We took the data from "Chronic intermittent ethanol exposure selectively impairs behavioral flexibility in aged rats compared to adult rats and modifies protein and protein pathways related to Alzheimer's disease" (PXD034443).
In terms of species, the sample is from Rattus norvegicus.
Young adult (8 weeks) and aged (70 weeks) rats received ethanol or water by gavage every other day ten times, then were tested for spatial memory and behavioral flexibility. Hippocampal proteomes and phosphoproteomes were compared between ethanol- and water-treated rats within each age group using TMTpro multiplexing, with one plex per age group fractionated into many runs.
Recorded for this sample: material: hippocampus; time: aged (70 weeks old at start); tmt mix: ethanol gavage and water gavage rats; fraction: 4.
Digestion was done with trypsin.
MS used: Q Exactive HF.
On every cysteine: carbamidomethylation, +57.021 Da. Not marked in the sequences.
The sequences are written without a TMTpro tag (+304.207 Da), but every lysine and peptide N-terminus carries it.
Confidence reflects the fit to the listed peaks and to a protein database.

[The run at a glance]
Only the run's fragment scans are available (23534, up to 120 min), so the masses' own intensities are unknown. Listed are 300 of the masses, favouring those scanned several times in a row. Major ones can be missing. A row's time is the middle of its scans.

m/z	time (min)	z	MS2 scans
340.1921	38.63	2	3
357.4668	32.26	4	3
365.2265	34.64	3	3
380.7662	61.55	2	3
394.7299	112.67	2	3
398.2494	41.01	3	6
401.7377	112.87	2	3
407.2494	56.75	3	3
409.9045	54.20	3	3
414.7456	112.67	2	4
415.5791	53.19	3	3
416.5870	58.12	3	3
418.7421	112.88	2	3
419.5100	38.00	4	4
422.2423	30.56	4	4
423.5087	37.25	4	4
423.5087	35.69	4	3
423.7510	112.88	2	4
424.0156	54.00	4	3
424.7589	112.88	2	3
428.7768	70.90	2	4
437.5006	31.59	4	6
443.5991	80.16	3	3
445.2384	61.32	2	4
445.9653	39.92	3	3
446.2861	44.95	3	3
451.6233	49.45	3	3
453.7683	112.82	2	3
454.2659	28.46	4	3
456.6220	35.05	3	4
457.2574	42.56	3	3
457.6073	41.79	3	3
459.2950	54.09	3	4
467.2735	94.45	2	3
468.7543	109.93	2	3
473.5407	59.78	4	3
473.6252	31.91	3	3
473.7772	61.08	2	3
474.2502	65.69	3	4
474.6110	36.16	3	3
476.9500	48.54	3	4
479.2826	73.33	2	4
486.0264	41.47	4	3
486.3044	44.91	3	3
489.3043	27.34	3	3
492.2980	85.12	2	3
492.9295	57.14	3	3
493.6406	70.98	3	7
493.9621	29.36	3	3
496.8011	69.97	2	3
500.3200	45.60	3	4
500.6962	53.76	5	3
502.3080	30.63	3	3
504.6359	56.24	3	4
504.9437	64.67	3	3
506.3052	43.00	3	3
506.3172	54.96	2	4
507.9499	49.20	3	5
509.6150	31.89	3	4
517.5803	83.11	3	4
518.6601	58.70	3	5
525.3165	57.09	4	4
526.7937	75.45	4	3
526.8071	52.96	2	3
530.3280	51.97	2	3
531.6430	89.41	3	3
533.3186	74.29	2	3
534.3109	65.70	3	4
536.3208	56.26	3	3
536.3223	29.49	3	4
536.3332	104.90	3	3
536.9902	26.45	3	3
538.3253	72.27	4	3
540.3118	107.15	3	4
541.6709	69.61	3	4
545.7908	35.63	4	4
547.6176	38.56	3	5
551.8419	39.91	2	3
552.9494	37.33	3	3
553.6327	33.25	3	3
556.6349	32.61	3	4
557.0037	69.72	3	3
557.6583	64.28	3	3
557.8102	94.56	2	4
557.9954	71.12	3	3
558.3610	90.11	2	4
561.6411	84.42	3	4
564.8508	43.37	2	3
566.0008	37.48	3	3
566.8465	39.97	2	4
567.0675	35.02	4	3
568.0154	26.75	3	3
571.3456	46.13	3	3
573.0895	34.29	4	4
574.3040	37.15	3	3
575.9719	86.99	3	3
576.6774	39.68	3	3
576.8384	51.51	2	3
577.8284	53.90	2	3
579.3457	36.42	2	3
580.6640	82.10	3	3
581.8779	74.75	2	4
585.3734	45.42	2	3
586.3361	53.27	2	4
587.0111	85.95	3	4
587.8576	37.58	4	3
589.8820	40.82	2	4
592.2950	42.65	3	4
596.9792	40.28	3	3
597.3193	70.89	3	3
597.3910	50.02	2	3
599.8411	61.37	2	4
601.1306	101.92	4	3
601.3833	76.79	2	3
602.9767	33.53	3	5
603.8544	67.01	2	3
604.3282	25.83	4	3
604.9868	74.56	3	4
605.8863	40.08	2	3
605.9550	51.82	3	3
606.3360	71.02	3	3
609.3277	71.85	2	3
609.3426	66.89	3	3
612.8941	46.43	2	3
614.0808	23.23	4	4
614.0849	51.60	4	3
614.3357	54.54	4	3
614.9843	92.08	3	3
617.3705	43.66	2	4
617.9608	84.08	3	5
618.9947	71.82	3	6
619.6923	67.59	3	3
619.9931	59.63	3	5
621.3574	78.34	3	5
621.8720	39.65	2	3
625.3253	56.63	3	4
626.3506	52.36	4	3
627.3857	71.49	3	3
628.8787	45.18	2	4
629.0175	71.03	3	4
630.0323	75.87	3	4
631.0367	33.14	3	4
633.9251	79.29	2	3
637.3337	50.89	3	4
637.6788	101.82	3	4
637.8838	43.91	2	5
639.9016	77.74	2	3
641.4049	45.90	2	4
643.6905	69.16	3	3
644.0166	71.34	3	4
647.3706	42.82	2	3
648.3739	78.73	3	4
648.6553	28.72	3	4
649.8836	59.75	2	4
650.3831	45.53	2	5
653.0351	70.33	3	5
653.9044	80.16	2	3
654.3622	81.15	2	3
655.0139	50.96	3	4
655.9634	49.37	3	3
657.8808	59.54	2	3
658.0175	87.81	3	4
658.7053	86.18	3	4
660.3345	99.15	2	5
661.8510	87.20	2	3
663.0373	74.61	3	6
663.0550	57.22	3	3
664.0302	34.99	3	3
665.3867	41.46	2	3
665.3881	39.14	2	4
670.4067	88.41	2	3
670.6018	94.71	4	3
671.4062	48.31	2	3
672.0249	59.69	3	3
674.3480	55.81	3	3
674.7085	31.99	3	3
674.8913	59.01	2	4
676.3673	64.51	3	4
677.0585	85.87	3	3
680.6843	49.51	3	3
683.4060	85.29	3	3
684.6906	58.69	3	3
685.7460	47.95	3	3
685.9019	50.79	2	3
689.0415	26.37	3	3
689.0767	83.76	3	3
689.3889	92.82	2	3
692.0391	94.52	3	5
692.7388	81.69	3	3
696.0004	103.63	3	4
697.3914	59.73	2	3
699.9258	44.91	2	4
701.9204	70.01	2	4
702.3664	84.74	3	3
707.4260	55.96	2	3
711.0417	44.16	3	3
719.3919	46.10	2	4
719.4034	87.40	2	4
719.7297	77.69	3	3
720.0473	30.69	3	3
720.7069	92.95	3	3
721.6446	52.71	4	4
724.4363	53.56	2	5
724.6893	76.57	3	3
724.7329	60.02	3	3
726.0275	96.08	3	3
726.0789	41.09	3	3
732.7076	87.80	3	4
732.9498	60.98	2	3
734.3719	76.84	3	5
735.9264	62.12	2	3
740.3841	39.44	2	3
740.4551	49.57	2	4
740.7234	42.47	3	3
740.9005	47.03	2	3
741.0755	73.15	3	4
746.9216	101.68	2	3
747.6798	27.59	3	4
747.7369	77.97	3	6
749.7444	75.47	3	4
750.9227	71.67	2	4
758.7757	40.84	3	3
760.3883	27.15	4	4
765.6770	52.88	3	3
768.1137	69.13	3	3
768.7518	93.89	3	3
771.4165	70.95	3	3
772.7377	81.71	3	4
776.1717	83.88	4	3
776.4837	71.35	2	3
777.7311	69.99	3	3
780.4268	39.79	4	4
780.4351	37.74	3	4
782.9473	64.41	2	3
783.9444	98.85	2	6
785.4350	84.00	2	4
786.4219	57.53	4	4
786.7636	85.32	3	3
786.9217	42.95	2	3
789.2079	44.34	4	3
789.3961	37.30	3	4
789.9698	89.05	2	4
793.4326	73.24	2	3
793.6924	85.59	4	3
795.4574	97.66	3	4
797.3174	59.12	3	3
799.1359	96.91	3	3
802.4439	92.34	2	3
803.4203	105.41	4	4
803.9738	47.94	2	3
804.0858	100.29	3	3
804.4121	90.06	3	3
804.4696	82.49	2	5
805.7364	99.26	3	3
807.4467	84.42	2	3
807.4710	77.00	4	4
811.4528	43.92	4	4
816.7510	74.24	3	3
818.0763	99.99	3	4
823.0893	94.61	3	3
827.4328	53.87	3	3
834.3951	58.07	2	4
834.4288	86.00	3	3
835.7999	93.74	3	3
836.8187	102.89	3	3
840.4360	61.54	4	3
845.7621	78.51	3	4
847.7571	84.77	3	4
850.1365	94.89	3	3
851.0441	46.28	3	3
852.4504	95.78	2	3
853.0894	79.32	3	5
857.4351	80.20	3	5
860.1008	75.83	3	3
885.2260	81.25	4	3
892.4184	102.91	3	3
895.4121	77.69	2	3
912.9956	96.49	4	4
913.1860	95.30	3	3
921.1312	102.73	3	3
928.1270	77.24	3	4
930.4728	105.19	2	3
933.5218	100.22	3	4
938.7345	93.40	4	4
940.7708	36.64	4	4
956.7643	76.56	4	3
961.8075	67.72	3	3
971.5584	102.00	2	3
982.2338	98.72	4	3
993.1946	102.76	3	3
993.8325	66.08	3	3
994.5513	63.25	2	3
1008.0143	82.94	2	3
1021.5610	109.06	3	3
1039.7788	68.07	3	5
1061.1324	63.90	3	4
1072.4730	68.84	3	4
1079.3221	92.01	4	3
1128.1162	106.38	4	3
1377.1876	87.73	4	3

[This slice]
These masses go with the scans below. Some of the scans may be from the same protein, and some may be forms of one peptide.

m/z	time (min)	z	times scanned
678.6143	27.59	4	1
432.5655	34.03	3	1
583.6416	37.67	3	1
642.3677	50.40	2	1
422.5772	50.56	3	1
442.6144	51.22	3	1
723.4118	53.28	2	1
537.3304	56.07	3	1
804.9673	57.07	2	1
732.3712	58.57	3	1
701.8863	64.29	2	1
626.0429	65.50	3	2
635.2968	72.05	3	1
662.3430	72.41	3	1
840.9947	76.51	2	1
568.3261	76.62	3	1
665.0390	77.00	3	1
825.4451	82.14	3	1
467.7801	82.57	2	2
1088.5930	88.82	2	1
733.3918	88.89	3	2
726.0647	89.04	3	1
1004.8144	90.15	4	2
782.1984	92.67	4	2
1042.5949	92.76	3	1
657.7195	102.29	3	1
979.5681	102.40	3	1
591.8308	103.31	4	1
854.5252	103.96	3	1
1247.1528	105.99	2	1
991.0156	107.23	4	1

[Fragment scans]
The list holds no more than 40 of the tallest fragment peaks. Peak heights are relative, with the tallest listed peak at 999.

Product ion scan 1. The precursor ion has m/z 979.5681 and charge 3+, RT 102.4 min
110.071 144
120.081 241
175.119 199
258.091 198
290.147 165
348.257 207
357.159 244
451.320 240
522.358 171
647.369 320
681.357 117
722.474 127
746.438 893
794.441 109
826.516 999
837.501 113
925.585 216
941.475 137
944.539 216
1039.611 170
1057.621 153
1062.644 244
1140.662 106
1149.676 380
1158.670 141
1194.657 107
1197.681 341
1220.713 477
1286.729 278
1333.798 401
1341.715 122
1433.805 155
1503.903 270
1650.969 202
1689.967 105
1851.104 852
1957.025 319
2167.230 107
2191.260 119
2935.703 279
Match: QVDVPTLTGAFGILASHVPTLQVLR
Reliability: 99%
Fragment assignments: 826.516 (y7) | 746.438 (b4) | 1220.713 (y11) | 1333.798 (y12) | 1149.676 (y10) | 1197.681 (b9-H2O) | 647.369 (b3) | 1286.729 (b10) | 1503.903 (y14) | 1062.644 (y9) | 120.081 (imm F) | 925.585 (y8) | 944.539 (b6) | 1650.969 (y15) | 175.119 (y1) | 1039.611 (b7-H2O) | 1433.805 (b11) | 1057.621 (b7) | 110.071 (imm H) | 1158.670 (b8) | 2191.260 (y21) | 1140.662 (b8-H2O)

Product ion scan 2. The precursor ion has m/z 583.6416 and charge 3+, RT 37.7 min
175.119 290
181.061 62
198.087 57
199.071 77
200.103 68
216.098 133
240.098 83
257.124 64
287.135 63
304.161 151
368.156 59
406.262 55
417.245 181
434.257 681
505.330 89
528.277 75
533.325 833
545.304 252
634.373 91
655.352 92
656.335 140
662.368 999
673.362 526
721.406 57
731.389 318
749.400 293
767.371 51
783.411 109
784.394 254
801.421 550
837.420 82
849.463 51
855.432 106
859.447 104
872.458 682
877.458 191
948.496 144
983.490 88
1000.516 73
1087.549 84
Match: EVESQAQQQLER
Reliability: 99%
Fragment assignments: 662.368 (b3) | 533.325 (b2) | 872.458 (y7) | 434.257 (b1) | 801.421 (y6) | 673.362 (y5) | 731.389 (b4-H2O) | 749.400 (b4) | 175.119 (y1) | 784.394 (y6-NH3) | 545.304 (y4) | 877.458 (b5) | 417.245 (y3) | 304.161 (y2) | 948.496 (b6) | 656.335 (y5-NH3) | 216.098 (internal SQ) | 783.411 (y6-H2O) | 855.432 (y7-NH3) | 859.447 (b5-H2O) | 655.352 (y5-H2O) | 634.373 (a3) | 505.330 (a2) | 983.490 (y8-NH3) | 1087.549 (y9) | 528.277 (y4-NH3) | 1000.516 (y8) | 200.103 (internal QA) | 257.124 (internal QQ) | 287.135 (y2-NH3) | 721.406 (a4) | 198.087 (internal SQ-H2O) | 406.262 (a1) | 849.463 (a5)

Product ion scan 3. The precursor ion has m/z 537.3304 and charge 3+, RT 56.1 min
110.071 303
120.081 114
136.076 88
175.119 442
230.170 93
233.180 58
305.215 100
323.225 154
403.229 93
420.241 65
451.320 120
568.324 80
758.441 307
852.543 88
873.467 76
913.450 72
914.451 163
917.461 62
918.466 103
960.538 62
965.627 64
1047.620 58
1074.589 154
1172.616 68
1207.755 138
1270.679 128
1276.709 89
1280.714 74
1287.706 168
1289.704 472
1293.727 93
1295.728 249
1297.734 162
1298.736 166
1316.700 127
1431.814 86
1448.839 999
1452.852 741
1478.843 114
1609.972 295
Match: KDLLEIDR
Reliability: 99%
Fragment assignments: 175.119 (y1) | 758.441 (y6) | 1609.972 (precursor) | 1207.755 (b5) | 305.215 (intact tag) | 403.229 (y3) | 852.543 (b2) | 873.467 (y7) | 965.627 (b3)

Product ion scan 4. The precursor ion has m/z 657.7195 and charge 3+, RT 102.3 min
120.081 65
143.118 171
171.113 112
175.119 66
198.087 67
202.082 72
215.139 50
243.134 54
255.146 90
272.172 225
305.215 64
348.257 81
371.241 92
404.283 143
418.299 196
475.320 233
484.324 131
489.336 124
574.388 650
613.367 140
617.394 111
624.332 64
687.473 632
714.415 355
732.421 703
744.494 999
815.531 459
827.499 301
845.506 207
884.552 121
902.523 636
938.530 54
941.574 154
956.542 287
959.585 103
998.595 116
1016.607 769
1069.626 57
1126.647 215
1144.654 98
Match: IAQDLGLELTELVPR
Reliability: 99%
Fragment assignments: 732.421 (b4) | 902.523 (b6) | 714.415 (y6) | 827.499 (y7) | 956.542 (y8) | 272.172 (y2) | 1126.647 (y10) | 845.506 (b5) | 418.299 (b1) | 143.118 (internal LG-CO) | 613.367 (y5) | 484.324 (y4) | 489.336 (b2) | 171.113 (internal LG) | 617.394 (b3) | 1144.654 (b8) | 371.241 (y3) | 255.146 (y2-NH3) | 175.119 (y1) | 305.215 (intact tag) | 1069.626 (y9) | 938.530 (y8-H2O) | 243.134 (internal LE) | 215.139 (internal LT)

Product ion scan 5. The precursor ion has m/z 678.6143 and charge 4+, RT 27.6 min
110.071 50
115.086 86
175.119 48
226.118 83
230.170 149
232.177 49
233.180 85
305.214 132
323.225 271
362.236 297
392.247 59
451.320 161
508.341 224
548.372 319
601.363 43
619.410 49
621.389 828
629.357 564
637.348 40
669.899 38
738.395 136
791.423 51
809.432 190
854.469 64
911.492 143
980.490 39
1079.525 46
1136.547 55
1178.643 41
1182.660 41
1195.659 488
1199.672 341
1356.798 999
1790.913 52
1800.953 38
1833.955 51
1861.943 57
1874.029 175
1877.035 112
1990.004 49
Match: GPP[+15.9949]GPQGPP[+15.9949]GRP[+15.9949]GQTGAAGTP[+15.9949]GK
Reliability: 35%
Fragment assignments: 621.389 (y3) | 629.357 (b4) | 362.236 (b1) | 508.341 (y2) | 451.320 (y1) | 911.492 (b7) | 305.214 (intact tag) | 854.469 (b6) | 1861.943 (b17) | 1790.913 (b16) | 1833.955 (a17) | 1990.004 (b19) | 601.363 (a4) | 1800.953 (y16)

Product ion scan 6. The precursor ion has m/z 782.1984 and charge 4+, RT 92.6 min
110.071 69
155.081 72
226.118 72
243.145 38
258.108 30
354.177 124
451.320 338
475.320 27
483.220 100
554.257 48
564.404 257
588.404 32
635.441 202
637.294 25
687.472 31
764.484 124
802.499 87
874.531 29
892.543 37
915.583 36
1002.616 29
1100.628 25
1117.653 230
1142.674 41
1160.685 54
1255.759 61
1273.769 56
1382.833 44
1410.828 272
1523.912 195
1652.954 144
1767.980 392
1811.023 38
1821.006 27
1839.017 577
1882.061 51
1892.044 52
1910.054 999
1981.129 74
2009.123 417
Match: AVLVDLSGTLHIEDAAVPGAQEALK
Reliability: 99%
Fragment assignments: 1910.054 (b16) | 1839.017 (b15) | 2009.123 (b17) | 1767.980 (b14) | 451.320 (y1) | 1410.828 (b11) | 564.404 (y2) | 1117.653 (y8) | 635.441 (y3) | 1523.912 (b12) | 1652.954 (b13) | 764.484 (y4) | 354.177 (internal PGAQ) | 483.220 (internal PGAQE) | 802.499 (b5) | 1981.129 (a17) | 226.118 (internal PGA) | 155.081 (internal PG) | 110.071 (imm H) | 1255.759 (b10-H2O) | 1273.769 (b10) | 1160.685 (b9) | 1892.044 (b16-H2O) | 1882.061 (a16) | 554.257 (internal PGAQEA) | 1382.833 (a11) | 1142.674 (b9-H2O) | 1811.023 (a15) | 892.543 (y5) | 915.583 (b6) | 588.404 (b3) | 687.472 (b4) | 258.108 (internal QE) | 874.531 (y5-H2O) | 1002.616 (b7) | 475.320 (b2) | 1821.006 (b15-H2O) | 1100.628 (y8-NH3)

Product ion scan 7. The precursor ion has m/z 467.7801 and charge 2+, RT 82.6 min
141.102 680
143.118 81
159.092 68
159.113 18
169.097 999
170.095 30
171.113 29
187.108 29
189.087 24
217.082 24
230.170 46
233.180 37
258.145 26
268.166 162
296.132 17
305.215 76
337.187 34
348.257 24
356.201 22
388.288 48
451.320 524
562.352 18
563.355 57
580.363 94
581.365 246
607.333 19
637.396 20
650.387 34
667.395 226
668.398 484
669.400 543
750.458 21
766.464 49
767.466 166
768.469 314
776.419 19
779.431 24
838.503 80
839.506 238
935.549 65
Match: unknown

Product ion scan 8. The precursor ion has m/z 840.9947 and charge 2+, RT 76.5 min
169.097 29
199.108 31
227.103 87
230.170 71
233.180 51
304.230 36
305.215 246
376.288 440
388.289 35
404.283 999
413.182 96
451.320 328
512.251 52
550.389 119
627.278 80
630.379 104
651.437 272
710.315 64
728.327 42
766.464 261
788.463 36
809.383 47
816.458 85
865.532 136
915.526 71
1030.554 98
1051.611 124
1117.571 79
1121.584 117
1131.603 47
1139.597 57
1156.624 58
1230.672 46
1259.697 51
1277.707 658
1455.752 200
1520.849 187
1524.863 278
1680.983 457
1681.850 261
Match: VPEWVDTVK
Reliability: 99%
Fragment assignments: 404.283 (b1) | 1277.707 (y8) | 1680.983 (precursor) | 376.288 (a1) | 451.320 (y1) | 651.437 (y3) | 766.464 (y4) | 305.215 (intact tag) | 865.532 (y5) | 1051.611 (y6) | 550.389 (y2) | 630.379 (b3) | 1030.554 (b6) | 413.182 (internal PEW) | 227.103 (internal PE) | 816.458 (b4) | 627.278 (internal PEWVD) | 915.526 (b5) | 512.251 (internal PEWV) | 1259.697 (y8-H2O) | 1131.603 (b7) | 1230.672 (b8) | 728.327 (internal PEWVDT) | 788.463 (a4) | 199.108 (internal PE-CO)

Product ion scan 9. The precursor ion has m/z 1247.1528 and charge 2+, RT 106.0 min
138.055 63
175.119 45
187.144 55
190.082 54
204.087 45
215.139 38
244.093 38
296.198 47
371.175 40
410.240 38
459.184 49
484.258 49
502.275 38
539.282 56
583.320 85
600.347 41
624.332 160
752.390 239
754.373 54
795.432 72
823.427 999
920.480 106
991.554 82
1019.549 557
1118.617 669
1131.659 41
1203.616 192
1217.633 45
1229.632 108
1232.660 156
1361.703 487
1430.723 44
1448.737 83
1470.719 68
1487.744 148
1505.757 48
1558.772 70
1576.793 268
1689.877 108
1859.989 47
Match: GFDQAPVVNESGAILGMVTLGN
Reliability: 99%
Fragment assignments: 823.427 (b5) | 1118.617 (b8) | 1019.549 (b7) | 1361.703 (b10) | 1576.793 (b13) | 752.390 (b4) | 624.332 (b3) | 1232.660 (b9) | 1487.744 (b12-H2O) | 1689.877 (b14) | 920.480 (b6) | 1448.737 (b11) | 991.554 (a7) | 795.432 (a5) | 1558.772 (b13-H2O) | 539.282 (internal PVVNE) | 187.144 (internal TL-CO) | 190.082 (y2) | 1505.757 (b12) | 1859.989 (b16) | 296.198 (internal PVV) | 1430.723 (b11-H2O) | 215.139 (internal TL) | 410.240 (internal PVVN) | 244.093 (internal DQ)

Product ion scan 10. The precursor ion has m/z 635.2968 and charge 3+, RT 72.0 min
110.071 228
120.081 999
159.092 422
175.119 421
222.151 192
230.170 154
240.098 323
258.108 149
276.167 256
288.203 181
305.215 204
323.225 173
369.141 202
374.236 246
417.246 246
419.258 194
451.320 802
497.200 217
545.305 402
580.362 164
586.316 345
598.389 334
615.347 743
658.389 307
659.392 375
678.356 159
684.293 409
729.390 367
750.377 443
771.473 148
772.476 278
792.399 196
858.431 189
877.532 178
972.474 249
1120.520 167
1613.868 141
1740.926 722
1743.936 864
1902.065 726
Match: S[+79.9663]PDFTNENPLETR
Reliability: 98%
Fragment assignments: 120.081 (imm F) | 615.347 (y5) | 175.119 (y1) | 684.293 (b3) | 729.390 (y6) | 586.316 (b3-H3PO4) | 276.167 (y2) | 972.474 (y8) | 305.215 (intact tag) | 858.431 (y7)

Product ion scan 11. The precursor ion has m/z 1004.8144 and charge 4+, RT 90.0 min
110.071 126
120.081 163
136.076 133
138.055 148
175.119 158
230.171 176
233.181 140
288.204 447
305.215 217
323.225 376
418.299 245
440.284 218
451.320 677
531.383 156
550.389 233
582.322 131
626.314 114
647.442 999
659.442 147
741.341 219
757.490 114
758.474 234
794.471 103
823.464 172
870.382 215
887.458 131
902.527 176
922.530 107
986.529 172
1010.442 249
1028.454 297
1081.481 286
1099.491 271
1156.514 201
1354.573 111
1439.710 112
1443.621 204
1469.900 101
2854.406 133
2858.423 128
Match: none found

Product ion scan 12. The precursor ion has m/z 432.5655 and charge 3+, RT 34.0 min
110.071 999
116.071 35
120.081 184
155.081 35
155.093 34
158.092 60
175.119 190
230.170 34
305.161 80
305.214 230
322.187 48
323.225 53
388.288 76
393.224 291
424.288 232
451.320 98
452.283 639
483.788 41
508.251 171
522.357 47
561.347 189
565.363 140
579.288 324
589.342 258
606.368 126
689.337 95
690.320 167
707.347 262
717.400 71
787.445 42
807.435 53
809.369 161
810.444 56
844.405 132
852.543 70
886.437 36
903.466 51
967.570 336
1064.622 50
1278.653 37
Match: FHQADAFR
Reliability: 99%
Fragment assignments: 110.071 (imm H) | 452.283 (b1) | 579.288 (y5) | 393.224 (y3) | 707.347 (y6) | 589.342 (b2) | 424.288 (a1) | 305.214 (intact tag) | 175.119 (y1) | 561.347 (a2) | 120.081 (imm F) | 508.251 (y4) | 690.320 (y6-NH3) | 844.405 (y7) | 689.337 (y6-H2O) | 305.161 (y2-NH3) | 717.400 (b3) | 158.092 (y1-NH3) | 903.466 (b5) | 322.187 (y2) | 886.437 (b5-NH3)

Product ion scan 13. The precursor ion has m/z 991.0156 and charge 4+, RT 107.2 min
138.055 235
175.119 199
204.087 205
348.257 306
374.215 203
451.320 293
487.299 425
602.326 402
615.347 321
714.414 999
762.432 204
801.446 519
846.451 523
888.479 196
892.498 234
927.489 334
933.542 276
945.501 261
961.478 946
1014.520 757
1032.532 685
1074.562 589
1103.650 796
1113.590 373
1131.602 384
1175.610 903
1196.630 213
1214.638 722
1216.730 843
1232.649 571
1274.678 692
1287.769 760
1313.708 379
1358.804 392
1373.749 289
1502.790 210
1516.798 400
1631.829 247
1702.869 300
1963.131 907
Match: YFVSSGSVTVNADSSVQLLAEEVVTLDMLDLGAAR
Reliability: 99%
Fragment assignments: 714.414 (b3) | 961.478 (y9) | 1175.610 (y11) | 1014.520 (b7-H2O) | 1214.638 (b9-H2O) | 1274.678 (y12) | 1032.532 (b7) | 1074.562 (y10) | 1232.649 (b9) | 846.451 (y8) | 801.446 (b4) | 487.299 (y5) | 602.326 (y6) | 1516.798 (b12) | 1131.602 (b8) | 1313.708 (b10-H2O) | 1113.590 (b8-H2O) | 927.489 (b6-H2O) | 615.347 (b2) | 1702.869 (y16) | 1373.749 (y13) | 945.501 (b6) | 1631.829 (b13) | 1502.790 (y14) | 374.215 (y4) | 175.119 (y1) | 888.479 (b5)

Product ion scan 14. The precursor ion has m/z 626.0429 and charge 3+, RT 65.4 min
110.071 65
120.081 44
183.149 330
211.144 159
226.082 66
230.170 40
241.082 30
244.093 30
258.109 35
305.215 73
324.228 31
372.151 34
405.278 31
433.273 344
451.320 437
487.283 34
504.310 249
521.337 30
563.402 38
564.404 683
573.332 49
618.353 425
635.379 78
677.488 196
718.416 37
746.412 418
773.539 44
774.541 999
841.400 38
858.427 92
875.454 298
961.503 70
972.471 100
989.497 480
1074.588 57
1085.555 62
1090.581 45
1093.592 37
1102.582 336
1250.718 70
Match: QANQENLPILK
Reliability: 99%
Fragment assignments: 774.541 (y4) | 564.404 (y2) | 989.497 (b6) | 451.320 (y1) | 618.353 (b3) | 746.412 (b4) | 433.273 (b1) | 1102.582 (b7) | 183.149 (internal LP-CO) | 875.454 (b5) | 504.310 (b2) | 677.488 (y3) | 211.144 (internal LP) | 972.471 (b6-NH3) | 858.427 (b5-NH3) | 305.215 (intact tag) | 961.503 (a6) | 226.082 (internal EN-H2O) | 1085.555 (b7-NH3) | 1074.588 (a7) | 718.416 (a4) | 258.109 (internal QE) | 372.151 (internal NQE) | 487.283 (b2-NH3) | 405.278 (a1) | 324.228 (internal LPI) | 244.093 (internal EN)

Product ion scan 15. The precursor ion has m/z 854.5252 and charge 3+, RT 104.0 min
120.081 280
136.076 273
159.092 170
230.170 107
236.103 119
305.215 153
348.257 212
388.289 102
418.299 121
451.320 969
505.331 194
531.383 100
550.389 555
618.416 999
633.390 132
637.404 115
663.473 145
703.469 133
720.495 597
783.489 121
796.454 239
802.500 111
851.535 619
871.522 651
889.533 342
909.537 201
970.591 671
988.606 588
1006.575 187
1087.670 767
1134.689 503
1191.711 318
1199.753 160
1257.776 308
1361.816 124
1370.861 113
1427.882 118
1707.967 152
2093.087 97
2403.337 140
Match: SILPSSVVIGLGPSVMGLVK
Reliability: 98%
Fragment assignments: 618.416 (b3) | 451.320 (y1) | 1087.670 (b8) | 970.591 (b7-H2O) | 871.522 (b6-H2O) | 851.535 (y5) | 720.495 (y4) | 988.606 (b7) | 550.389 (y2) | 1134.689 (y8) | 889.533 (b6) | 1191.711 (y9) | 1257.776 (b10) | 505.331 (b2) | 305.215 (intact tag) | 663.473 (y3) | 703.469 (y4-NH3) | 1361.816 (y11) | 1427.882 (b12) | 1370.861 (b11) | 802.500 (b5)

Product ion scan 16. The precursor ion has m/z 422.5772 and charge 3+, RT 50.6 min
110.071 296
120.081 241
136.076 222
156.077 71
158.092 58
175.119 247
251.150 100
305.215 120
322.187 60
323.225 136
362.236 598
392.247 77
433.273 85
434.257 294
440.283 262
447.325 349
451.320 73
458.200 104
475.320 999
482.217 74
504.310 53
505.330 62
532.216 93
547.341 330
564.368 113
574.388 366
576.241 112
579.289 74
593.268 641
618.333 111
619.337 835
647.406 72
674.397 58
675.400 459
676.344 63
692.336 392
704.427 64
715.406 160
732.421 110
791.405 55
Match: GIVVYT[-18.0106]GDR
Reliability: 55%
Competing matches: GIVVYTGD[-18.0106]R (35%)
The site of the modification is ambiguous.
Fragment assignments (first sequence): 475.320 (b2) | 593.268 (y5) | 362.236 (b1) | 692.336 (y6) | 574.388 (b3) | 447.325 (a2) | 175.119 (y1) | 136.076 (imm Y) | 305.215 (intact tag) | 576.241 (y5-NH3) | 158.092 (y1-NH3) | 791.405 (y7)

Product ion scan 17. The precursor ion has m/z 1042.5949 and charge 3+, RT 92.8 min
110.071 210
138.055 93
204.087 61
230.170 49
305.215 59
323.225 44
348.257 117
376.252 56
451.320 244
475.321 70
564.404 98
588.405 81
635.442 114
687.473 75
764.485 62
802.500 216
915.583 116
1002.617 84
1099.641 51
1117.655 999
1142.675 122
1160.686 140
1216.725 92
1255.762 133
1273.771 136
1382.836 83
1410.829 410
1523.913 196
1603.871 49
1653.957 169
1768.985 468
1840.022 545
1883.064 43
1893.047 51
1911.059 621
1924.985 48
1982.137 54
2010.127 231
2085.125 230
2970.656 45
Same neutral mass as scan 6, in a different charge state and at about the same time. Shared peaks include scan 6's b10, b11, b12, y1, y2, y3, y4 and y8.
Match: AVLVDLSGTLHIEDAAVPGAQEALK
Reliability: 99%
Fragment assignments: 1117.655 (y8) | 1410.829 (b11) | 451.320 (y1) | 802.500 (b5) | 110.071 (imm H) | 1523.913 (b12) | 1160.686 (b9) | 1273.771 (b10) | 1255.762 (b10-H2O) | 1142.675 (b9-H2O) | 348.257 (a1) | 915.583 (b6) | 635.442 (y3) | 564.404 (y2) | 1216.725 (y9) | 1002.617 (b7) | 1382.836 (a11) | 588.405 (b3) | 687.473 (b4) | 475.321 (b2) | 764.485 (y4) | 305.215 (intact tag) | 376.252 (b1) | 1099.641 (y8-H2O)

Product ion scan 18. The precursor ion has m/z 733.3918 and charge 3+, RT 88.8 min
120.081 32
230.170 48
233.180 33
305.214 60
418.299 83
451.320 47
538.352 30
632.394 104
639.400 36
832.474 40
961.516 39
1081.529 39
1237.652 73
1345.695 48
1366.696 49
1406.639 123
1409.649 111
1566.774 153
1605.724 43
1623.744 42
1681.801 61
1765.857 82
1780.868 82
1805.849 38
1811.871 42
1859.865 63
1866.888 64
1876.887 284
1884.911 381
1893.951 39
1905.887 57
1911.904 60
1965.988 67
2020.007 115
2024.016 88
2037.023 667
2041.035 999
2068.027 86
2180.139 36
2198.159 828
Match: no peptide assigned

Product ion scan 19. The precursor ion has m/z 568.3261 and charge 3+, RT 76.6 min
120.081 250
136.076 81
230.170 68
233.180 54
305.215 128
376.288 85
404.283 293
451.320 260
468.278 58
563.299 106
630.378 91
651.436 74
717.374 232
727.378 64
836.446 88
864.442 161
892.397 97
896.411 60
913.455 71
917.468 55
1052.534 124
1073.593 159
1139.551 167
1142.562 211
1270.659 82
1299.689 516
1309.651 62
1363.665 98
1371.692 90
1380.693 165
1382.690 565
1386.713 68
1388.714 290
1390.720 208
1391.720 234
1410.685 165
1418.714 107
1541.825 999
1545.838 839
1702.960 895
Compared with scan 8, this peptide measures about 21.98 Da heavier. The peaks in common include that scan's b1, b3, y1 and y3. Moved by the same mass: scan 8's b6 to 1052.534, y6 to 1073.593, y8 to 1299.689.
Match: VPEWVDTVK plus a sodium ion in place of a proton (+21.982 Da), site not determined
Reliability: 90%
Fragment assignments: 1702.960 (precursor) | 1299.689 (y8) | 404.283 (b1) | 451.320 (y1) | 1073.593 (y6) | 305.215 (intact tag) | 1052.534 (b6) | 630.378 (b3) | 376.288 (a1) | 651.436 (y3)

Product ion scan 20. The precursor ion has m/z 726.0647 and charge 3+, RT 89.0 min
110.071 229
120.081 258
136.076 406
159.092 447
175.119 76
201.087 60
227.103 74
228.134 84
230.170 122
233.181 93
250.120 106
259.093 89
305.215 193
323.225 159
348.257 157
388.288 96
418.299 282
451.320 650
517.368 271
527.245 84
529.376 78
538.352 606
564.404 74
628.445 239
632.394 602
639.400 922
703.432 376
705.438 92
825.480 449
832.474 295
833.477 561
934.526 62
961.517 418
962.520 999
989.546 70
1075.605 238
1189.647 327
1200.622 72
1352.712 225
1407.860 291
Match: LVDAEELNYWTSK
Reliability: 99%
Fragment assignments: 639.400 (y3) | 451.320 (y1) | 538.352 (y2) | 632.394 (b3) | 825.480 (y4) | 159.092 (imm W) | 961.517 (b6) | 136.076 (imm Y) | 703.432 (b4) | 832.474 (b5) | 418.299 (b1) | 517.368 (b2) | 305.215 (intact tag) | 259.093 (internal EE) | 228.134 (internal LN) | 201.087 (internal AE)

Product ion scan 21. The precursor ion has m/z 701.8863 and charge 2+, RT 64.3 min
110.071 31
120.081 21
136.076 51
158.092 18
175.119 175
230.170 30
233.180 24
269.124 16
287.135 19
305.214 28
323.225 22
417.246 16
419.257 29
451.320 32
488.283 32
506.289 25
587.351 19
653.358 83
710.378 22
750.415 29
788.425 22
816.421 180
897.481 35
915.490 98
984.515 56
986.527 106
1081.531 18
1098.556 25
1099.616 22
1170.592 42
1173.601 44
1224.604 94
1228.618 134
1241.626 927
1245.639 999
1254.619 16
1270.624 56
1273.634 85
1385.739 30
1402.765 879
Match: NSFYVALER
Reliability: 99%
Fragment assignments: 1402.765 (precursor) | 816.421 (b4) | 175.119 (y1) | 986.527 (b6) | 915.490 (b5) | 653.358 (b3) | 984.515 (y8) | 136.076 (imm Y) | 897.481 (y7) | 488.283 (y4) | 419.257 (b1) | 750.415 (y6) | 305.214 (intact tag) | 506.289 (b2) | 1099.616 (b7) | 788.425 (a4) | 120.081 (imm F) | 287.135 (y2-NH3) | 587.351 (y5) | 158.092 (y1-NH3) | 417.246 (y3)

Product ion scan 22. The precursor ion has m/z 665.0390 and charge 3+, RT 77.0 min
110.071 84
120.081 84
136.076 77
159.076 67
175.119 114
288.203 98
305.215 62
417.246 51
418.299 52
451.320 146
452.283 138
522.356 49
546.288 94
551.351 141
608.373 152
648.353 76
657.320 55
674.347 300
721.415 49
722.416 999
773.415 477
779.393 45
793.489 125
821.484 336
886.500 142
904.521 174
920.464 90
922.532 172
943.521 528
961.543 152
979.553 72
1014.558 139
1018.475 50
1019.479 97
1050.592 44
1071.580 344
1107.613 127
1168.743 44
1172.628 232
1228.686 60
Match: FVGGGVTGAGLVQEEIR
Reliability: 99%
Fragment assignments: 722.416 (b5) | 943.521 (y8) | 773.415 (y6) | 1071.580 (y10) | 821.484 (b6) | 674.347 (y5) | 1172.628 (y11) | 904.521 (b7-H2O) | 922.532 (b7) | 961.543 (b8-H2O) | 608.373 (b3) | 886.500 (y7) | 551.351 (b2) | 1014.558 (y9) | 452.283 (b1) | 1107.613 (b10) | 793.489 (a6) | 175.119 (y1) | 288.203 (y2) | 546.288 (y4) | 120.081 (imm F) | 979.553 (b8) | 159.076 (internal TG) | 305.215 (intact tag) | 657.320 (y5-NH3) | 417.246 (y3) | 1050.592 (b9)

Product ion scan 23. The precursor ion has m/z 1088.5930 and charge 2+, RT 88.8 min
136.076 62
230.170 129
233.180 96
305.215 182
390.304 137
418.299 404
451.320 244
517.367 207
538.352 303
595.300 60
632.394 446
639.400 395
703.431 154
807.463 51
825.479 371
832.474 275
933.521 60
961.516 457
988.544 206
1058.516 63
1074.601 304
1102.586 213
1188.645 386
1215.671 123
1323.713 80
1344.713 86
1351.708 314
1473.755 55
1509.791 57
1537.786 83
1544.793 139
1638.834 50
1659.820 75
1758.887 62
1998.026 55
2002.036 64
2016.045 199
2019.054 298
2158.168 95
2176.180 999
Same neutral mass as scan 20, at another charge and at about the same time. Recurring here: that scan's b3, b4, b5, b6, y1, y2, y3 and y4.
Match: LVDAEELNYWTSK
Reliability: 99%
Fragment assignments: 2176.180 (precursor) | 961.516 (b6) | 632.394 (b3) | 418.299 (b1) | 639.400 (y3) | 1188.645 (b8) | 825.479 (y4) | 1351.708 (b9) | 1074.601 (b7) | 538.352 (y2) | 832.474 (b5) | 451.320 (y1) | 1102.586 (y6) | 517.367 (b2) | 988.544 (y5) | 305.215 (intact tag) | 703.431 (b4) | 1544.793 (y10) | 390.304 (a1) | 1215.671 (y7) | 1344.713 (y8) | 1537.786 (b10) | 1323.713 (a9) | 1659.820 (y11) | 136.076 (imm Y) | 1758.887 (y12) | 933.521 (a6) | 1509.791 (a10) | 1473.755 (y9) | 807.463 (y4-H2O) | 1638.834 (b11)

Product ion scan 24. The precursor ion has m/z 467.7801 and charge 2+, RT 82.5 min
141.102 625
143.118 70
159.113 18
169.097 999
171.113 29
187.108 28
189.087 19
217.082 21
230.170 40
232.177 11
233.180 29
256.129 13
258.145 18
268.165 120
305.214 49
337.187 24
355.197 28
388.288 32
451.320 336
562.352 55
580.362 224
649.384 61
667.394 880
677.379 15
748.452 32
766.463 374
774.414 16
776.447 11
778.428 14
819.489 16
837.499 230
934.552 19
Match: TAALSAP
Reliability: 25%
Fragment assignments: 169.097 (y2-H2O) | 305.214 (intact tag) | 748.452 (b5) | 187.108 (y2) | 934.552 (precursor) | 819.489 (b6) | 256.129 (y3-H2O)

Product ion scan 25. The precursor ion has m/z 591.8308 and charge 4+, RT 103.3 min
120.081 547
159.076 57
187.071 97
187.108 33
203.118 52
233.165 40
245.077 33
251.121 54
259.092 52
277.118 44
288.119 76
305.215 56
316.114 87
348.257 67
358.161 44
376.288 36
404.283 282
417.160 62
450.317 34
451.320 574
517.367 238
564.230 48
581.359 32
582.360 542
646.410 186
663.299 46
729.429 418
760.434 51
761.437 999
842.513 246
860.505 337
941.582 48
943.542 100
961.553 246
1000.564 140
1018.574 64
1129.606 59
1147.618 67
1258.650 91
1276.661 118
Match: VLEDVTGEEFVLFMK
Reliability: 99%
Fragment assignments: 761.437 (b4) | 451.320 (y1) | 120.081 (imm F) | 582.360 (y2) | 729.429 (y3) | 860.505 (b5) | 404.283 (b1) | 842.513 (y4) | 961.553 (b6) | 517.367 (b2) | 646.410 (b3) | 1000.564 (b7-H2O) | 1276.661 (b9) | 943.542 (b6-H2O) | 187.071 (internal GE) | 1258.650 (b9-H2O) | 316.114 (internal GEE) | 288.119 (internal TGE) | 1147.618 (b8) | 1018.574 (b7) | 417.160 (internal TGEE) | 1129.606 (b8-H2O) | 159.076 (internal TG) | 305.215 (intact tag) | 259.092 (internal EE) | 941.582 (y5) | 277.118 (internal EF) | 358.161 (internal LED) | 376.288 (a1) | 245.077 (internal ED)

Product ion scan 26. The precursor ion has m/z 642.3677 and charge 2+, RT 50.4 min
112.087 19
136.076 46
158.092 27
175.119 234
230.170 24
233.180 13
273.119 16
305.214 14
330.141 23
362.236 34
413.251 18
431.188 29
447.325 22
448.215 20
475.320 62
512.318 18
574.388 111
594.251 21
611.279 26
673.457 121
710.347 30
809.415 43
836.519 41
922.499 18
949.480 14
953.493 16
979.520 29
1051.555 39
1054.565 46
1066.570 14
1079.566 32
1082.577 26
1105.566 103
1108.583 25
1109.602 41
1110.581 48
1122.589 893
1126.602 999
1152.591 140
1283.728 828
Match: GIVVYTGDR
Reliability: 99%
Fragment assignments: 1283.728 (precursor) | 175.119 (y1) | 673.457 (b4) | 574.388 (b3) | 475.320 (b2) | 136.076 (imm Y) | 809.415 (y7) | 836.519 (b5) | 362.236 (b1) | 710.347 (y6) | 431.188 (y4-NH3) | 158.092 (y1-NH3) | 611.279 (y5) | 330.141 (y3-NH3) | 447.325 (a2) | 594.251 (y5-NH3) | 448.215 (y4) | 112.087 (imm R-NH3) | 922.499 (y8) | 273.119 (y2-NH3) | 305.214 (intact tag)

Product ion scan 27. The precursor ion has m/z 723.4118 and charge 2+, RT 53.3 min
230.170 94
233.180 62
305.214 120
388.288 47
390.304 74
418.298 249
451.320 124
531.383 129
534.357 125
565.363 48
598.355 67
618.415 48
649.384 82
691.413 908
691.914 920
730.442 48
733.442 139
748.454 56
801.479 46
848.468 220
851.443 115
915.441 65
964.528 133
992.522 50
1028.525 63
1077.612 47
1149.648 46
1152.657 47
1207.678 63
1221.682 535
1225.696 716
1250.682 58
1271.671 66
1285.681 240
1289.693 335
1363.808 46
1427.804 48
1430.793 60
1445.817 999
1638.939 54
Match: LLSDDM[+15.9949]K
Reliability: 99%
Fragment assignments: 1445.817 (precursor) | 691.914 (precursor-CH4SO(2+) 13C) | 691.413 (precursor-CH4SO(2+)) | 418.298 (b1) | 848.468 (b5) | 733.442 (b4) | 964.528 (y6-CH4SO) | 531.383 (b2) | 534.357 (y2-CH4SO) | 451.320 (y1) | 305.214 (intact tag) | 851.443 (y5-CH4SO) | 649.384 (y3-CH4SO) | 390.304 (a1) | 598.355 (y2) | 915.441 (y5) | 1028.525 (y6) | 618.415 (b3)

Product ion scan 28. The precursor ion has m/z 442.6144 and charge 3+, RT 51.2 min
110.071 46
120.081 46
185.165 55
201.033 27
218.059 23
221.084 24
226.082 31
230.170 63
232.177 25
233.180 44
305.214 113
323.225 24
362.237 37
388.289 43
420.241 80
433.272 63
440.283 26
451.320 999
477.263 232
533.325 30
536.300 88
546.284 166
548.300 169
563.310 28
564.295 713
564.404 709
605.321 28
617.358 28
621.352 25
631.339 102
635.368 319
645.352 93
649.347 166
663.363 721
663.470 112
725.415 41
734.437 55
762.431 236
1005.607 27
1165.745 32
Match: GDSVVLK
Reliability: 99%
Fragment assignments: 451.320 (y1) | 663.363 (b4) | 564.295 (b3) | 564.404 (y2) | 635.368 (a4) | 762.431 (b5) | 477.263 (b2) | 546.284 (b3-H2O) | 305.214 (intact tag) | 663.470 (y3) | 645.352 (b4-H2O) | 536.300 (a3) | 734.437 (a5) | 362.237 (b1)

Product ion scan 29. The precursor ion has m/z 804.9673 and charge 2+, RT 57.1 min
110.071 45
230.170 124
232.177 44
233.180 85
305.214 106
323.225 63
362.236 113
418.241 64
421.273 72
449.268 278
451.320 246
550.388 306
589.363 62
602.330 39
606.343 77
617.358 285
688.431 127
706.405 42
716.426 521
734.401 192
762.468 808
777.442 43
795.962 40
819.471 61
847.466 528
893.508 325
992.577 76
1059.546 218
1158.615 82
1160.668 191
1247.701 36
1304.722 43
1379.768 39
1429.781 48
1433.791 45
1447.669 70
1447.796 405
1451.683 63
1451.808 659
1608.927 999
Match: GSPAVMPDVK
Reliability: 99%
Fragment assignments: 1608.927 (precursor) | 762.468 (y4) | 847.466 (b6) | 716.426 (b5) | 893.508 (y5) | 550.388 (y2) | 617.358 (b4) | 449.268 (b2) | 451.320 (y1) | 1059.546 (b8) | 1160.668 (y8) | 688.431 (a5) | 362.236 (b1) | 305.214 (intact tag) | 1158.615 (b9) | 992.577 (y6) | 421.273 (a2) | 589.363 (a4) | 819.471 (a6) | 795.962 (precursor-H2O(2+)) | 1247.701 (y9)

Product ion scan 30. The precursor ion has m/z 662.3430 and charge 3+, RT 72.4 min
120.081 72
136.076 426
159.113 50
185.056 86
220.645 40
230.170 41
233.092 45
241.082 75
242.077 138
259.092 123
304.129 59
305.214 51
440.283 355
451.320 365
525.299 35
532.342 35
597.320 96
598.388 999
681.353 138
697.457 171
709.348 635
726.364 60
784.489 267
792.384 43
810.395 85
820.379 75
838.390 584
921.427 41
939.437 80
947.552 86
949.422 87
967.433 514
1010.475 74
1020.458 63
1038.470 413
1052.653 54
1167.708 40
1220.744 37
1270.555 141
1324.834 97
Match: SN[-17.0265]GYEEAYSVFK
Reliability: 70%
Fragment assignments: 598.388 (y2) | 709.348 (b4) | 838.390 (b5) | 967.433 (b6) | 136.076 (imm Y) | 1038.470 (b7) | 451.320 (y1) | 784.489 (y4) | 697.457 (y3) | 1270.555 (b9-H2O) | 681.353 (a4) | 259.092 (internal EE) | 949.422 (b6-H2O) | 947.552 (y5) | 810.395 (a5) | 939.437 (a6) | 241.082 (internal EE-H2O) | 820.379 (b5-H2O) | 1010.475 (a7) | 120.081 (imm F) | 1020.458 (b7-H2O) | 305.214 (intact tag)

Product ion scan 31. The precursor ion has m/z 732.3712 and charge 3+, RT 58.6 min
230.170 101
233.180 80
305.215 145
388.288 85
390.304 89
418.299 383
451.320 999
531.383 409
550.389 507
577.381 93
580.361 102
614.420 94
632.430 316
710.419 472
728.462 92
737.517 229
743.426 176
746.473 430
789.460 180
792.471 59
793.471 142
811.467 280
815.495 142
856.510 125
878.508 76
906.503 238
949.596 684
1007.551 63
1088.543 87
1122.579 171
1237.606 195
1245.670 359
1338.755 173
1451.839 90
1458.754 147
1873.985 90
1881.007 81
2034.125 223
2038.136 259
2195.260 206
Match: ILTNCTDDM[+15.9949]TCVK
Reliability: 99%
Fragment assignments: 451.320 (y1) | 550.389 (y2) | 710.419 (y3) | 746.473 (b4) | 531.383 (b2) | 418.299 (b1) | 632.430 (b3) | 811.467 (y4) | 906.503 (b5) | 1237.606 (b8) | 1122.579 (b7) | 305.215 (intact tag) | 614.420 (b3-H2O) | 728.462 (b4-H2O) | 390.304 (a1) | 878.508 (a5) | 1007.551 (b6)

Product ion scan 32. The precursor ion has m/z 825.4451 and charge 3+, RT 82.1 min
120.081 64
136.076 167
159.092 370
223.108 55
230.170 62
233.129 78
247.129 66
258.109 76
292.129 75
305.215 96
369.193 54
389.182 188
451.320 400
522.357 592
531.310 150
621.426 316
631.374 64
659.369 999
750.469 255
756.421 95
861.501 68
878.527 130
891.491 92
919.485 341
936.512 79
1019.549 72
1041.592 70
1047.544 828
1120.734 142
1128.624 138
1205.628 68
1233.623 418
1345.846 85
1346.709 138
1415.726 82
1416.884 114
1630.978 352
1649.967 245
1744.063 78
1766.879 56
Match: PEQPYQWLSYQEVAK
Reliability: 99%
Fragment assignments: 659.369 (b3) | 1047.544 (b6) | 522.357 (y2) | 1233.623 (b7) | 451.320 (y1) | 159.092 (imm W) | 919.485 (b5) | 621.426 (y3) | 750.469 (y4) | 389.182 (internal QPY) | 136.076 (imm Y) | 531.310 (b2) | 1346.709 (b8) | 1128.624 (y7) | 878.527 (y5) | 305.215 (intact tag) | 756.421 (b4) | 891.491 (a5) | 1415.726 (b9-H2O) | 258.109 (internal EQ) | 292.129 (internal YQ) | 1019.549 (a6) | 1041.592 (y6) | 1205.628 (a7) | 861.501 (y5-NH3) | 631.374 (a3)

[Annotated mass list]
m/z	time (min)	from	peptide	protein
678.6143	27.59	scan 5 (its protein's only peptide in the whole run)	GPP[+15.9949]GPQGPP[+15.9949]GRP[+15.9949]GQTGAAGTP[+15.9949]GK (only a guess)	Emid1, if the peptide is right (rests on one peptide)
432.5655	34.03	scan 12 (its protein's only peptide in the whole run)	FHQADAFR	Clvs1 (rests on one peptide)
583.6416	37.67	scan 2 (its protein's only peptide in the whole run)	EVESQAQQQLER	Cacnb3 (rests on one peptide)
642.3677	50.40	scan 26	GIVVYTGDR	Atp1a1
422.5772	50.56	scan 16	GIVVYT[-18.0106]GDR (site uncertain)	Atp1a1
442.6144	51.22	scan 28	GDSVVLK	Igsf8
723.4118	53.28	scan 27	LLSDDM[+15.9949]K	Acsl6
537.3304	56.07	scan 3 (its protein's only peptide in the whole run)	KDLLEIDR	Tapt1 (rests on one peptide)
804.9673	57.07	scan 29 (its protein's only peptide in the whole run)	GSPAVMPDVK	Tdrd7 (rests on one peptide)
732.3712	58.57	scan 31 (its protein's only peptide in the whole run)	ILTNCTDDM[+15.9949]TCVK	Aldh9a1 (rests on one peptide)
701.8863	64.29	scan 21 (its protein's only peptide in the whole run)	NSFYVALER	Rabif (rests on one peptide)
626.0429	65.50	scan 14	QANQENLPILK	Atp1a1
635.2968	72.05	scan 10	S[+79.9663]PDFTNENPLETR	Atp1a1
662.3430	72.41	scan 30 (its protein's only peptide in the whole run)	SN[-17.0265]GYEEAYSVFK (uncertain)	Pafah1b1, if the peptide is right (rests on one peptide)
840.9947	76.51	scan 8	VPEWVDTVK	Rps19
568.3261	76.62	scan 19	VPEWVDTVK plus a sodium ion in place of a proton (+21.982 Da), site not determined	Rps19
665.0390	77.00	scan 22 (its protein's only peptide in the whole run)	FVGGGVTGAGLVQEEIR	Parg (rests on one peptide)
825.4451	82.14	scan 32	PEQPYQWLSYQEVAK	Acsl6
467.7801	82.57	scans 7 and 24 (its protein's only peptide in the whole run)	TAALSAP (only a guess)	Auts2, if the peptide is right (rests on one peptide)
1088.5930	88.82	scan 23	LVDAEELNYWTSK	Acsl6
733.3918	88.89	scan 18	unknown	-
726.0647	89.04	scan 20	LVDAEELNYWTSK	Acsl6
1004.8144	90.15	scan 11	unknown	-
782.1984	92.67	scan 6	AVLVDLSGTLHIEDAAVPGAQEALK	Hdhd2
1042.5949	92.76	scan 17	AVLVDLSGTLHIEDAAVPGAQEALK	Hdhd2
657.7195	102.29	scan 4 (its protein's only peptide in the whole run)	IAQDLGLELTELVPR	Pcdha12 (rests on one peptide)
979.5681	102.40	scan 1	QVDVPTLTGAFGILASHVPTLQVLR	Atp5f1d
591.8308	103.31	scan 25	VLEDVTGEEFVLFMK	Api5
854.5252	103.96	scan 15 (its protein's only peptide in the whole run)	SILPSSVVIGLGPSVMGLVK	Pdcd11 (rests on one peptide)
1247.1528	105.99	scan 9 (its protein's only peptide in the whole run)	GFDQAPVVNESGAILGMVTLGN	Cbs (rests on one peptide)
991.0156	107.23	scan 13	YFVSSGSVTVNADSSVQLLAEEVVTLDMLDLGAAR	Atp5f1d

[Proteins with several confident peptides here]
- Scans 1 and 13: 2 peptides of ATP synthase F(1) complex subunit delta, mitochondrial (Atp5f1d, P35434). These scans cover residues 57-81 and 97-131 of its 168 residues.
- Scans 10, 14, 16 and 26: 3 peptides of Sodium/potassium-transporting ATPase subunit alpha-1 (Atp1a1, P06685). These scans cover residues 228-240, 256-264 and 434-444 of its 1023 residues.
- Scans 20, 23, 27 and 32: 3 peptides of Long-chain-fatty-acid--CoA ligase 6 (Acsl6, P33124). These scans cover residues 114-128, 350-356 and 491-503 of its 697 residues.